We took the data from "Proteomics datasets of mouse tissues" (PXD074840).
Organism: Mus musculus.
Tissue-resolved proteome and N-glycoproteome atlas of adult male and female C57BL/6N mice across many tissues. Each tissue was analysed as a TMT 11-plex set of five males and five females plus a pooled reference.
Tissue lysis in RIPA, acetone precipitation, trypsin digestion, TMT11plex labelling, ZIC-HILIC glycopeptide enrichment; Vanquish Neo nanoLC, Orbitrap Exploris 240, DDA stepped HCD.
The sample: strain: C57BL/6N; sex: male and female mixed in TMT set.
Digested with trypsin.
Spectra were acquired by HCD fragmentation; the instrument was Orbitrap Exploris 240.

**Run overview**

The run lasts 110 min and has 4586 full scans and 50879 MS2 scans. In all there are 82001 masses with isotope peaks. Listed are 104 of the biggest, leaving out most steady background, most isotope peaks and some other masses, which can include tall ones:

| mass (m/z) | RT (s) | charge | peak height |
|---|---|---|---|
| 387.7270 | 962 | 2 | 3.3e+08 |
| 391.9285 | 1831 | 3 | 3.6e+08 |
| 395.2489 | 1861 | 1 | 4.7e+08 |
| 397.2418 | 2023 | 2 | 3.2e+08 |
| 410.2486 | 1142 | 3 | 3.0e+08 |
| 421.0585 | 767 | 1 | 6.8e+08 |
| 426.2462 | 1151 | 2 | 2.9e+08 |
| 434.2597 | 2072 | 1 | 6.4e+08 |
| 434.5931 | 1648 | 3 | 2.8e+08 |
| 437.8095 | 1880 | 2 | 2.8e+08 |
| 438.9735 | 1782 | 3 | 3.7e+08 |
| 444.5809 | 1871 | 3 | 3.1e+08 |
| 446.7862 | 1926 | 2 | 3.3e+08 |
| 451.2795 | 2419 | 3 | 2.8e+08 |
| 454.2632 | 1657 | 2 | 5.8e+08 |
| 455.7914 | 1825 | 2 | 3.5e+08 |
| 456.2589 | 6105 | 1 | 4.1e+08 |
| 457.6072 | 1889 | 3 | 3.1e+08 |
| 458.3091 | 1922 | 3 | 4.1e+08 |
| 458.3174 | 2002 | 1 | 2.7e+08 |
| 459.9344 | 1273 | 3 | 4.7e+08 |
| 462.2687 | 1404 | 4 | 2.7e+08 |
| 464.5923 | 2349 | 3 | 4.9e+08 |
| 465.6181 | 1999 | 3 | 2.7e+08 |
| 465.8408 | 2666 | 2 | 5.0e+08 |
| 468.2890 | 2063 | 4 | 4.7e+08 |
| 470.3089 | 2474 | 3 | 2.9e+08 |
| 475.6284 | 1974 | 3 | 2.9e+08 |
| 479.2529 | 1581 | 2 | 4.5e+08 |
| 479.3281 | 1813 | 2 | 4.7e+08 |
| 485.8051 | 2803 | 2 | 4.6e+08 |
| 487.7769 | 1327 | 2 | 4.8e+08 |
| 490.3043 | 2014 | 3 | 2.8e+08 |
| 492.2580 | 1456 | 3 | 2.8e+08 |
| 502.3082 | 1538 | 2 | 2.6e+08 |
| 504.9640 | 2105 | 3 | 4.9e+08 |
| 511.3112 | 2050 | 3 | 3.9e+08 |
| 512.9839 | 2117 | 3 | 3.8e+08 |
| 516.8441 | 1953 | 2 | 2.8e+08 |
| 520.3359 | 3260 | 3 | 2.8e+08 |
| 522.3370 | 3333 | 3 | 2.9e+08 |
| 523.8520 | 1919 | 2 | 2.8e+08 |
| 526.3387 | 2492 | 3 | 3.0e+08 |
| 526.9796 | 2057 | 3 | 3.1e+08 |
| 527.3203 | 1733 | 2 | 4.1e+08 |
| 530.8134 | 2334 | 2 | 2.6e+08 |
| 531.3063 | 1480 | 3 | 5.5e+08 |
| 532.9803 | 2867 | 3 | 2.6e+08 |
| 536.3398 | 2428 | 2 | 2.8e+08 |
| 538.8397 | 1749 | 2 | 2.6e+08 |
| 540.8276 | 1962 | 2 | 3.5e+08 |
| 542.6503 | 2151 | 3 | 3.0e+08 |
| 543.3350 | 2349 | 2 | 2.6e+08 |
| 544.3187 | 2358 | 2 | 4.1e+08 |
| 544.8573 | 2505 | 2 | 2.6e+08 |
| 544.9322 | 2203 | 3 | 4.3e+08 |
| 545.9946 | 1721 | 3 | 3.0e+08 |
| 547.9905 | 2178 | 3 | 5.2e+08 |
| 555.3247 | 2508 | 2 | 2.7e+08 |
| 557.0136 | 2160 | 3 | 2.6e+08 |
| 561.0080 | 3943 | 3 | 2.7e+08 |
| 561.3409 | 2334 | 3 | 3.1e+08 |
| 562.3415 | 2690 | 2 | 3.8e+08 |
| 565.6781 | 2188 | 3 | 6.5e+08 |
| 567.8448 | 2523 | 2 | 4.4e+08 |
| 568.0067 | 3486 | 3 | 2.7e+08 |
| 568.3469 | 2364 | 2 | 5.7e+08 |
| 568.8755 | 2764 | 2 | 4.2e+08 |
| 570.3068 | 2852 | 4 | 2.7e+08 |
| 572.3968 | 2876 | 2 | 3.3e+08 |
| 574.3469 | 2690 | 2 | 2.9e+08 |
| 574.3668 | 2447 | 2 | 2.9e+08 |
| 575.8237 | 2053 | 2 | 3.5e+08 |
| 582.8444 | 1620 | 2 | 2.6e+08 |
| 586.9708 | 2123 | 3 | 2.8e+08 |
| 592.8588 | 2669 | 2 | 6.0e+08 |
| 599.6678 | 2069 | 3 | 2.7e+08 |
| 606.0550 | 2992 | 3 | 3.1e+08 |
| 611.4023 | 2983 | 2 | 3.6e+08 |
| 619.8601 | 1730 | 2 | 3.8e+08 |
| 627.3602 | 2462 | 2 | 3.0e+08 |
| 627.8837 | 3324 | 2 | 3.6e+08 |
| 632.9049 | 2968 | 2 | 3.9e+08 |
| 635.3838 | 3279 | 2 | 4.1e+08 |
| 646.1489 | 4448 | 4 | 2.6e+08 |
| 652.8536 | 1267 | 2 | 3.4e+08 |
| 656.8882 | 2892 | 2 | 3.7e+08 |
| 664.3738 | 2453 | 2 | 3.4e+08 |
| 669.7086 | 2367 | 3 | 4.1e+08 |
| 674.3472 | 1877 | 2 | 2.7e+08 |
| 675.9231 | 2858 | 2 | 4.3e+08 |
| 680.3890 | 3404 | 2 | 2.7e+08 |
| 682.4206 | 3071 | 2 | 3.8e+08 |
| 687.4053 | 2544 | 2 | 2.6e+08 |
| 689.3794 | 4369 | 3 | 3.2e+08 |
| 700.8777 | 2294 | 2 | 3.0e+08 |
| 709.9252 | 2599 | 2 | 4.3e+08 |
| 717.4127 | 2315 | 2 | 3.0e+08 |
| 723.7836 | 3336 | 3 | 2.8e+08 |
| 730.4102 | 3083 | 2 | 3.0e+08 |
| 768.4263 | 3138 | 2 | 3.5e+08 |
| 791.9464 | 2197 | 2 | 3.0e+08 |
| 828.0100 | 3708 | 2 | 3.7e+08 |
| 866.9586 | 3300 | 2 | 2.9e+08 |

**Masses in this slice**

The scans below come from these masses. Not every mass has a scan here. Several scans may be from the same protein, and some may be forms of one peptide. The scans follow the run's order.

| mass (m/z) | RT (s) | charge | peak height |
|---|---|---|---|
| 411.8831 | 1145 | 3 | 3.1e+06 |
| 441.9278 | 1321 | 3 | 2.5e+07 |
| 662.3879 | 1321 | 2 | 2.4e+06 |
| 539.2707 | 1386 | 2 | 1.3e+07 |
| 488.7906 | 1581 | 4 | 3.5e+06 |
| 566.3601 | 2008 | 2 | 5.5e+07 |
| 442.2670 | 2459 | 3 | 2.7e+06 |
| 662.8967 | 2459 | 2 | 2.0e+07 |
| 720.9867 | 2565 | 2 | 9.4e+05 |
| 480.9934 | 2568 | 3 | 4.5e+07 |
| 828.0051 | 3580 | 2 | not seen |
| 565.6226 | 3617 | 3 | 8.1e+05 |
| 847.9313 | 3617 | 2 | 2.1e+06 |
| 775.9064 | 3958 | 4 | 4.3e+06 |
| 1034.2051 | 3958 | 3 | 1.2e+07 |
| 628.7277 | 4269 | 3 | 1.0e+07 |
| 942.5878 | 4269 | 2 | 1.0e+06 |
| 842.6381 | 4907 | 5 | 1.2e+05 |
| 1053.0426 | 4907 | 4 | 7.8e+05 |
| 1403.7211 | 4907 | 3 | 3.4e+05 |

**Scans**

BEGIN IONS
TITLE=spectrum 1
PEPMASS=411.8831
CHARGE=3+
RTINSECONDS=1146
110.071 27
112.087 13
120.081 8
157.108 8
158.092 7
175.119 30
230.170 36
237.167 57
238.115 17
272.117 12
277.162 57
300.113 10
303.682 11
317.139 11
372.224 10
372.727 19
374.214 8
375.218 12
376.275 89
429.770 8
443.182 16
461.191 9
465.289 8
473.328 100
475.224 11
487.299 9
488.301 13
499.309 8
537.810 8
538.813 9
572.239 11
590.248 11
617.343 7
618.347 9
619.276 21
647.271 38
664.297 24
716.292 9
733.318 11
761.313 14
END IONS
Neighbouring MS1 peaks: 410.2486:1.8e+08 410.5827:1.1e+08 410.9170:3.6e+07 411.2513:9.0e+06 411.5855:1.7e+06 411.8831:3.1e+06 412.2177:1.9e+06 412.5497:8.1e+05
Best candidate: RC(+57.02)WSGNPK(+229.16)
ID confidence: 99%
Other contenders: none
Identified fragments: 112.087 (Imm-R-NH3), 230.170 (intact tag), 237.167 (y(2)++), 300.113 (b(2)-NH3), 317.139 (b(2)), 376.275 (y(1)), 473.328 (y(2)), 475.224 (a(3)), 572.239 (b(4)-H2O), 590.248 (b(4)), 619.276 (a(5)), 647.271 (b(5)), 733.318 (a(6)), 761.313 (b(6))

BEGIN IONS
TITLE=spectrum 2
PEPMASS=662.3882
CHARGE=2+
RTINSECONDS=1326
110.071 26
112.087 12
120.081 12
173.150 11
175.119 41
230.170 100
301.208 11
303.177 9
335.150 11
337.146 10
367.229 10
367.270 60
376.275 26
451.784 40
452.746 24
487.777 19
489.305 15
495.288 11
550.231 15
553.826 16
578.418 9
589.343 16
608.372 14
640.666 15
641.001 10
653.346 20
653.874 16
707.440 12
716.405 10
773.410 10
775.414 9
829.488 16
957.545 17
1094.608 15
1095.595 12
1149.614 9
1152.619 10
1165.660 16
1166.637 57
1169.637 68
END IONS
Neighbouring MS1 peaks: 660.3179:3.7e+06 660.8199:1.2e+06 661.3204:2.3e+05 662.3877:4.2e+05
Best candidate: (+229.16)-HQLVVGSQAR
ID confidence: 99%
Other contenders: none
Identified fragments: 110.071 (Imm-H), 112.087 (Imm-R-NH3), 175.119 (y(1)), 230.170 (intact tag), 367.229 (b(1)), 495.288 (b(2)), 608.372 (b(3)), 653.874 (prec-NH3++), 707.440 (b(4)), 716.405 (y(7)), 829.488 (y(8)), 957.545 (y(9))

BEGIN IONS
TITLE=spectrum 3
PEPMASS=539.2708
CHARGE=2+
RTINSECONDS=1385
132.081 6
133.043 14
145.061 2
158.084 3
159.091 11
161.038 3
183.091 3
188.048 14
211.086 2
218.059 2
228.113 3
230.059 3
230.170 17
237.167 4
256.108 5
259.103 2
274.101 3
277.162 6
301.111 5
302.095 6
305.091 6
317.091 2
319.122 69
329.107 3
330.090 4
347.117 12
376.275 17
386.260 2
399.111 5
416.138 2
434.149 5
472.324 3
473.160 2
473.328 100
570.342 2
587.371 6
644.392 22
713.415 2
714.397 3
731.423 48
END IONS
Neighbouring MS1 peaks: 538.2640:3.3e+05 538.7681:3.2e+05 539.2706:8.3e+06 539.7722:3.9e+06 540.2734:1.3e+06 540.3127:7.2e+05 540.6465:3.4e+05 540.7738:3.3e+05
Compared with scan 1, this peptide measures about 156.10 Da lighter. Shared peaks include that scan's y(1) and y(2). Shifted by that mass: scan 1's b(4) to 434.149 (b(3) here).
Best candidate: C(+57.02)WSGNPK(+229.16)
ID confidence: 99%
Other contenders: none
Identified fragments: 133.043 (a(1)), 145.061 (internal SG), 159.091 (Imm-W), 230.170 (intact tag), 259.103 (internal SGN), 319.122 (a(2)), 329.107 (b(2)-H2O), 347.117 (b(2)), 376.275 (y(1)), 416.138 (b(3)-H2O), 434.149 (b(3)), 473.160 (b(4)-H2O), 473.328 (y(2)), 570.342 (y(3)-NH3), 587.371 (y(3)), 644.392 (y(4)), 713.415 (y(5)-H2O), 714.397 (y(5)-NH3), 731.423 (y(5))

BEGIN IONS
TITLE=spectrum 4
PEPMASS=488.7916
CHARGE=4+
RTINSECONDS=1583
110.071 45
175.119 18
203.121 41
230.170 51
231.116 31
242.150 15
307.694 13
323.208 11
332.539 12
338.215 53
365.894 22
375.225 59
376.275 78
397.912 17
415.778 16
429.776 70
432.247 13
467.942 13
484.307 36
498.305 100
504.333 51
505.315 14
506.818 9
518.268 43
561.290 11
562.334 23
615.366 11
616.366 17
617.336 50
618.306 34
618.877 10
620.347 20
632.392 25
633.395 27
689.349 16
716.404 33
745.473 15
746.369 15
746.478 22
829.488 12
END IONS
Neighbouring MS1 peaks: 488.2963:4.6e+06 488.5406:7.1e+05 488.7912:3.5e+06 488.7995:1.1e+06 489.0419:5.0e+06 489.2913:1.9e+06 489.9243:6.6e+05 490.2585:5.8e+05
Relative to scan 2, this peptide measures about 628.38 Da heavier. Shared peaks include scan 2's y(1), y(7) and y(8).
Best candidate: (+229.16)-EAAK(+229.16)HQLVVGSQAR
ID confidence: 99%
Other contenders: none
Identified fragments: 110.071 (Imm-H), 175.119 (y(1)), 230.170 (intact tag), 242.150 (internal QL), 332.539 (b(5)+++), 375.225 (b(6)+++), 429.776 (b(4)++), 498.305 (b(5)++), 518.268 (y(5)), 562.334 (b(6)++), 617.336 (y(6)), 618.877 (b(7)++), 716.404 (y(7)), 829.488 (y(8))

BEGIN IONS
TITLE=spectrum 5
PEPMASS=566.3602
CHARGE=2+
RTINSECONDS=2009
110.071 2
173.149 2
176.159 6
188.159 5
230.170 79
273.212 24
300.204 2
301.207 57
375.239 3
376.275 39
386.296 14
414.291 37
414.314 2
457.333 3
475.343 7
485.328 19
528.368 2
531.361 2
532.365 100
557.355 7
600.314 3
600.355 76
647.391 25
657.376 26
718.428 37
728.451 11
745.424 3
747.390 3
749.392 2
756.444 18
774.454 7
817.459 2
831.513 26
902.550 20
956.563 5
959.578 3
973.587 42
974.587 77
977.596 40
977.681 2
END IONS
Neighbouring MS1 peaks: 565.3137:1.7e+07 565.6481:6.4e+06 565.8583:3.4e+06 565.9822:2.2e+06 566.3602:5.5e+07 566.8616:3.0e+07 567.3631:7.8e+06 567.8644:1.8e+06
Best candidate: (+229.16)-AIADGVK(+229.16)
ID confidence: 99%
Other contenders: none
Identified fragments: 230.170 (intact tag), 273.212 (a(1)), 301.207 (b(1)), 376.275 (y(1)), 386.296 (a(2)), 414.291 (b(2)), 457.333 (a(3)), 475.343 (y(2)), 485.328 (b(3)), 532.365 (y(3)), 557.355 (prec-H2O++), 600.355 (b(4)), 647.391 (y(4)), 657.376 (b(5)), 718.428 (y(5)), 728.451 (a(6)), 756.444 (b(6)), 831.513 (y(6))

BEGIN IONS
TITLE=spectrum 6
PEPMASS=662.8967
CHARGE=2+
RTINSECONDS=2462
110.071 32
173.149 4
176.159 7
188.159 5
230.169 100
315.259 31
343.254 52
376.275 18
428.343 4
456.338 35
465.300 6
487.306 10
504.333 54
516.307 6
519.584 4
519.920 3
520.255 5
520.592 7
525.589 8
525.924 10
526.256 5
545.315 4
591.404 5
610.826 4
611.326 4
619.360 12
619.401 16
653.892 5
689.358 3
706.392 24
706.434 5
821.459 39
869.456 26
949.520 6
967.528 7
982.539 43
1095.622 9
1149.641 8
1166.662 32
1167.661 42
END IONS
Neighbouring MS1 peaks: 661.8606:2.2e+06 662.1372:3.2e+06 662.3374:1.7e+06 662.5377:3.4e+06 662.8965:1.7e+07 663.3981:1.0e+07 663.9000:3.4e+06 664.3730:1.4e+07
Best candidate: (+229.16)-ILYSDQK(+229.16)
ID confidence: 99%
Other contenders: none
Identified fragments: 230.169 (intact tag), 315.259 (a(1)), 343.254 (b(1)), 376.275 (y(1)), 428.343 (a(2)), 456.338 (b(2)), 487.306 (y(2)-NH3), 504.333 (y(2)), 591.404 (a(3)), 619.360 (y(3)), 619.401 (b(3)), 653.892 (prec-H2O++), 706.392 (y(4)), 706.434 (b(4)), 821.459 (b(5)), 869.456 (y(5)), 949.520 (b(6)), 982.539 (y(6))

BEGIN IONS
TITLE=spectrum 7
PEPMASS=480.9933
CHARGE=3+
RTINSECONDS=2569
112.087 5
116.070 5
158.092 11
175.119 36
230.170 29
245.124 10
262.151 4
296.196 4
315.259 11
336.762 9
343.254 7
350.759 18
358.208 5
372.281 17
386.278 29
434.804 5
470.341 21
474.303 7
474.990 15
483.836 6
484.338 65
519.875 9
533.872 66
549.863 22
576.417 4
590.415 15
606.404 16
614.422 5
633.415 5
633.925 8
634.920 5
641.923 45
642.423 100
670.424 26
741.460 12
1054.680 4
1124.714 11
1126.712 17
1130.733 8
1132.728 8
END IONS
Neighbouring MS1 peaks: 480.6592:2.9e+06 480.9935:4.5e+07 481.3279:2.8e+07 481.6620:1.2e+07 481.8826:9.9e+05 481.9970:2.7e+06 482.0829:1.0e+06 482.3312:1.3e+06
Best candidate: (+229.16)-IK(+229.16)APVVLSR
ID confidence: 99%
Other contenders: none
Identified fragments: 112.087 (Imm-R-NH3), 158.092 (y(1)-NH3), 175.119 (y(1)), 230.170 (intact tag), 245.124 (y(2)-NH3), 262.151 (y(2)), 296.196 (internal PVV), 315.259 (a(1)), 343.254 (b(1)), 350.759 (b(2)++), 358.208 (y(3)-NH3), 386.278 (b(3)++), 434.804 (b(4)++), 474.303 (y(4)), 474.990 (prec-H2O+++), 484.338 (b(5)++), 533.872 (b(6)++), 549.863 (y(8)++), 590.415 (b(7)++), 633.925 (b(8)++), 670.424 (y(6)), 741.460 (y(7))

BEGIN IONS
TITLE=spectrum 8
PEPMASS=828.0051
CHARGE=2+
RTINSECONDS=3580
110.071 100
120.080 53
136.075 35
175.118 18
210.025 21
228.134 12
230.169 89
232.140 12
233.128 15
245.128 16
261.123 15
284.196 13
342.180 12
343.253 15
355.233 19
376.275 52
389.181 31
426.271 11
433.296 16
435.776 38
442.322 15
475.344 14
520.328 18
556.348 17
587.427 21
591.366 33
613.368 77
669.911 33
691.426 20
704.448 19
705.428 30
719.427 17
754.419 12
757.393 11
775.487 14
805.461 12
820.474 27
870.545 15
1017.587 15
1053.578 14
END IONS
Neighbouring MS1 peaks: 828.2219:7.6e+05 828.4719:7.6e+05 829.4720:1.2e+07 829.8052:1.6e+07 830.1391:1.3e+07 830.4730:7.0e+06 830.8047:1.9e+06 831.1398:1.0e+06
Best candidate: VAIAVAINQAIASGK(+229.16)
ID confidence: 98%
Other contenders: none
Identified fragments: 230.169 (intact tag), 284.196 (b(3)), 355.233 (b(4)), 376.275 (y(1)), 433.296 (y(2)), 520.328 (y(3)), 591.366 (y(4)), 704.448 (y(5)), 775.487 (y(6)), 1017.587 (y(8))

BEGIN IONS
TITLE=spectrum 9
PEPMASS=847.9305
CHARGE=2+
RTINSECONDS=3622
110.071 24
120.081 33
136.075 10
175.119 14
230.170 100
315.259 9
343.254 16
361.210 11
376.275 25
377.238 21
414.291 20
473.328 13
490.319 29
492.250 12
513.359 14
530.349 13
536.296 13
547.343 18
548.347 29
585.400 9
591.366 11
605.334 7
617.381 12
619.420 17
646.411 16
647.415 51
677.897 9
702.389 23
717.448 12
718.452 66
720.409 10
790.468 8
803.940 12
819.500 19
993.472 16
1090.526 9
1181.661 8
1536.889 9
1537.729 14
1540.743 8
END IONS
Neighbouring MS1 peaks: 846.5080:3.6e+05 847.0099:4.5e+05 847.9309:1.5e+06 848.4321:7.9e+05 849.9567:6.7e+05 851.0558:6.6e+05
Best candidate: (+229.16)-MMLSWDVSNGVAR
ID confidence: 90%
Other contenders: none
Identified fragments: 175.119 (y(1)), 230.170 (intact tag), 361.210 (b(1)), 492.250 (b(2)), 605.334 (b(3)), 702.389 (y(7)), 993.472 (b(6)), 1090.526 (y(10))

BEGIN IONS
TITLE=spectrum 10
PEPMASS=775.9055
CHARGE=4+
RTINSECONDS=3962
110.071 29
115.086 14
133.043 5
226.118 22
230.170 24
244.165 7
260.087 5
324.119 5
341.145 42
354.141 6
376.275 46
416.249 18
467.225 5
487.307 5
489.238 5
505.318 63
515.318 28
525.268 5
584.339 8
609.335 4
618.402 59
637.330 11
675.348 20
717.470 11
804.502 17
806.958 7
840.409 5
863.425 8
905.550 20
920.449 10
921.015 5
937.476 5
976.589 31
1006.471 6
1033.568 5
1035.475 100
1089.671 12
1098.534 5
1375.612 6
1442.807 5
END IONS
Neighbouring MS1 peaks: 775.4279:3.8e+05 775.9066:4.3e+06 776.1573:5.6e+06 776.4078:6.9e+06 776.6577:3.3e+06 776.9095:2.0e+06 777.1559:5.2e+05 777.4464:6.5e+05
Best candidate: (+229.16)-WVC(+57.02)TSGDPQDLAVTDHLATSVLEK(+229.16)
ID confidence: 99%
Other contenders: none
Identified fragments: 110.071 (Imm-H), 133.043 (Imm-C(cam)), 226.118 (internal PQ), 230.170 (intact tag), 260.087 (internal SGD), 341.145 (internal DPQ), 354.141 (internal TDH), 376.275 (y(1)), 416.249 (b(1)), 467.225 (internal TDHL), 487.307 (y(2)-H2O), 505.318 (y(2)), 515.318 (b(2)), 525.268 (internal PQDLA), 618.402 (y(3)), 675.348 (b(3)), 717.470 (y(4)), 804.502 (y(5)), 806.958 (y(13)++), 863.425 (b(5)), 905.550 (y(6)), 920.449 (b(6)), 921.015 (y(15)++), 976.589 (y(7)), 1006.471 (b(16)++), 1033.568 (y(17)++), 1035.475 (b(7)), 1089.671 (y(8)), 1098.534 (b(18)++), 1375.612 (b(10)), 1442.807 (y(11))

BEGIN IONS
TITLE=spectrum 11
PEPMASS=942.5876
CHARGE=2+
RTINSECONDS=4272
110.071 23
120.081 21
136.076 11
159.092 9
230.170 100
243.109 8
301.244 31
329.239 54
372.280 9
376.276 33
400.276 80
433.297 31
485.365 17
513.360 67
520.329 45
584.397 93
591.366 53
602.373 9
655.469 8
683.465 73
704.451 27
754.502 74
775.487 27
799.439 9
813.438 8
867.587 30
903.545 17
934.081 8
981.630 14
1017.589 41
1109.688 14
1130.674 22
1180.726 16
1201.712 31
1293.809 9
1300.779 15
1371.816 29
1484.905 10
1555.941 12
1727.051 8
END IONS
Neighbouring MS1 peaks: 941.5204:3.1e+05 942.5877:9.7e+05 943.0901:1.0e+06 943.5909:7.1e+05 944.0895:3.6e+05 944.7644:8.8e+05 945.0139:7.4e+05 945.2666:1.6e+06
Relative to scan 8, this peptide measures about 229.16 Da heavier. Recurring here: that scan's y(1), y(2), y(3), y(4), y(5), y(6) and y(8). Shifted by that mass: that scan's b(3) to 513.360, b(4) to 584.397.
Best candidate: (+229.16)-VAIAVAINQAIASGK(+229.16)
ID confidence: 99%
Other contenders: none
Identified fragments: 230.170 (intact tag), 243.109 (internal NQ), 301.244 (a(1)), 329.239 (b(1)), 372.280 (a(2)), 376.276 (y(1)), 400.276 (b(2)), 433.297 (y(2)), 485.365 (a(3)), 513.360 (b(3)), 520.329 (y(3)), 584.397 (b(4)), 591.366 (y(4)), 655.469 (a(5)), 683.465 (b(5)), 704.451 (y(5)), 754.502 (b(6)), 775.487 (y(6)), 867.587 (b(7)), 903.545 (y(7)), 934.081 (prec-NH3++), 981.630 (b(8)), 1017.589 (y(8)), 1109.688 (b(9)), 1130.674 (y(9)), 1180.726 (b(10)), 1201.712 (y(10)), 1293.809 (b(11)), 1300.779 (y(11)), 1371.816 (y(12)), 1484.905 (y(13)), 1555.941 (y(14))

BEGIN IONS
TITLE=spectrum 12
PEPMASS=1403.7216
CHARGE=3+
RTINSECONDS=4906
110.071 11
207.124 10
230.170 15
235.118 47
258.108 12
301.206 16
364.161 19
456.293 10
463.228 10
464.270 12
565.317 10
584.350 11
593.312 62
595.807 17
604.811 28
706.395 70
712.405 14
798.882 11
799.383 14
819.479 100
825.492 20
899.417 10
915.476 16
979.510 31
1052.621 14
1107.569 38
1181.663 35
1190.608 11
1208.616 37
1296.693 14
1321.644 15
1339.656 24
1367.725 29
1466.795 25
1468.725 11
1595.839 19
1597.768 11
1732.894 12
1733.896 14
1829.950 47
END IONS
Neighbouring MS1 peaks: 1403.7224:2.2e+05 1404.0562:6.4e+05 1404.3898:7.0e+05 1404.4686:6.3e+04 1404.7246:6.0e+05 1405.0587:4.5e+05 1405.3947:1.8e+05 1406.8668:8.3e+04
Best candidate: (+229.16)-AYEIIC(+57.02)QTMQENSGLVVTLPHEVADEQVLQQALRP
ID confidence: 99%
Other contenders: none
Identified fragments: 110.071 (Imm-H), 207.124 (internal PH-CO), 230.170 (intact tag), 235.118 (internal PH), 258.108 (internal QE), 301.206 (b(1)), 364.161 (internal PHE), 456.293 (y(4)), 463.228 (internal PHEV), 464.270 (b(2)), 565.317 (a(3)), 584.350 (y(5)), 593.312 (b(3)), 706.395 (b(4)), 712.405 (y(6)), 819.479 (b(5)), 825.492 (y(7)), 915.476 (y(16)++), 979.510 (b(6)), 1052.621 (y(9)), 1107.569 (b(7)), 1181.663 (y(10)), 1190.608 (b(8)-H2O), 1208.616 (b(8)), 1296.693 (y(11)), 1321.644 (b(9)-H2O), 1339.656 (b(9)), 1367.725 (y(12)), 1466.795 (y(13)), 1595.839 (y(14)), 1732.894 (y(15)), 1733.896 (y(15) iso1), 1829.950 (y(16))

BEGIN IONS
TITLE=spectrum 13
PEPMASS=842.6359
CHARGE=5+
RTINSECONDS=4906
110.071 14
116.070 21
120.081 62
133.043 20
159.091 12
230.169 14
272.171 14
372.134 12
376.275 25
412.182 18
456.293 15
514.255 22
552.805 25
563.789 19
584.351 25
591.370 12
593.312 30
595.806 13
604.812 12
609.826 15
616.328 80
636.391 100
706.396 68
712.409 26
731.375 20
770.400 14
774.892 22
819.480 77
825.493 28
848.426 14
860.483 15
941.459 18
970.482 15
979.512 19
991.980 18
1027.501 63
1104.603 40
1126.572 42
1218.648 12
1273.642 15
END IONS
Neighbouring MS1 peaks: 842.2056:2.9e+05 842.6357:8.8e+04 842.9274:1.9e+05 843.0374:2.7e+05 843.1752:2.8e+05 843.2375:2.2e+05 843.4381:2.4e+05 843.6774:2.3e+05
The same neutral mass as scan 12, in a different charge state and at about the same time. The peaks in common include that scan's b(3), b(4), b(5), b(6), y(4), y(5), y(6) and y(7).
Best candidate: (+229.16)-AYEIIC(+57.02)QTMQENSGLVVTLPHEVADEQVLQQALRP
ID confidence: 90%
Other contenders: none
Identified fragments: 110.071 (Imm-H), 116.070 (y(1)), 133.043 (Imm-C(cam)), 230.169 (intact tag), 272.171 (y(2)), 456.293 (y(4)), 584.351 (y(5)), 593.312 (b(3)), 706.396 (b(4)), 712.409 (y(6)), 819.480 (b(5)), 825.493 (y(7)), 979.512 (b(6))
Likely co-fragmented peptide: (+229.16)-EWAPGAEGVFLTGEFSGWNPFSHPYK(+229.16) (4+), giving 376.275 (y(1)), 616.328 (b(3)), 636.391 (y(3)), 770.400 (b(5)), 860.483 (y(5)), 970.482 (b(7)), 1027.501 (b(8)), 1104.603 (y(7)), 1126.572 (b(9)), 1218.648 (y(8)), 1273.642 (b(10))

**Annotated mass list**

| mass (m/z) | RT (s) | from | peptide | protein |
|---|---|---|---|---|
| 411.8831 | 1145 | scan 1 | RC(+57.02)WSGNPK(+229.16) | Uroc1 |
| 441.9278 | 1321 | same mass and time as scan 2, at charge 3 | (+229.16)-HQLVVGSQAR | Uroc1 |
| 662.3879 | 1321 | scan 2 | (+229.16)-HQLVVGSQAR | Uroc1 |
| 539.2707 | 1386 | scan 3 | C(+57.02)WSGNPK(+229.16) | Uroc1 |
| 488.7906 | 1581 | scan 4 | (+229.16)-EAAK(+229.16)HQLVVGSQAR | Uroc1 |
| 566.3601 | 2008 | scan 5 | (+229.16)-AIADGVK(+229.16) | Uroc1 |
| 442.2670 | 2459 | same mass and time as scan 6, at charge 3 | (+229.16)-ILYSDQK(+229.16) | Uroc1 (or a close relative) |
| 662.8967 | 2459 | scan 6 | (+229.16)-ILYSDQK(+229.16) | Uroc1 (or a close relative) |
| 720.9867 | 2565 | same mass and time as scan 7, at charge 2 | (+229.16)-IK(+229.16)APVVLSR | Uroc1 |
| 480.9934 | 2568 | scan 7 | (+229.16)-IK(+229.16)APVVLSR | Uroc1 |
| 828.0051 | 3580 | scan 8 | VAIAVAINQAIASGK(+229.16) | Uroc1 |
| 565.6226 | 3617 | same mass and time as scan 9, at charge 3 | (+229.16)-MMLSWDVSNGVAR | Uroc1 |
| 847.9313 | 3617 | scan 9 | (+229.16)-MMLSWDVSNGVAR | Uroc1 |
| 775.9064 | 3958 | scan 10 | (+229.16)-WVC(+57.02)TSGDPQDLAVTDHLATSVLEK(+229.16) | Uroc1 |
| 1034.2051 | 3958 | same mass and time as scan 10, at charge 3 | (+229.16)-WVC(+57.02)TSGDPQDLAVTDHLATSVLEK(+229.16) | Uroc1 |
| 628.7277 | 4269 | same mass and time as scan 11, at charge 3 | (+229.16)-VAIAVAINQAIASGK(+229.16) | Uroc1 |
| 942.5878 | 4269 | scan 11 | (+229.16)-VAIAVAINQAIASGK(+229.16) | Uroc1 |
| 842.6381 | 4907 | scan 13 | (+229.16)-AYEIIC(+57.02)QTMQENSGLVVTLPHEVADEQVLQQALRP | Uroc1 |
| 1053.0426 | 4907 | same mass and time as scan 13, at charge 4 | (+229.16)-AYEIIC(+57.02)QTMQENSGLVVTLPHEVADEQVLQQALRP | Uroc1 |
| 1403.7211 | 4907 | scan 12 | (+229.16)-AYEIIC(+57.02)QTMQENSGLVVTLPHEVADEQVLQQALRP | Uroc1 |

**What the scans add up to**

- Scans 1, 2, 3, 4, 5, 6, 7, 8, 9, 10, 11, 12 and 13: 11 peptides of Urocanate hydratase (Uroc1, Q8VC12). These scans cover residues 451-481, 497-517, 520-543 and 621-676 of its 676 residues. 1 of the peptides could also come from a close relative.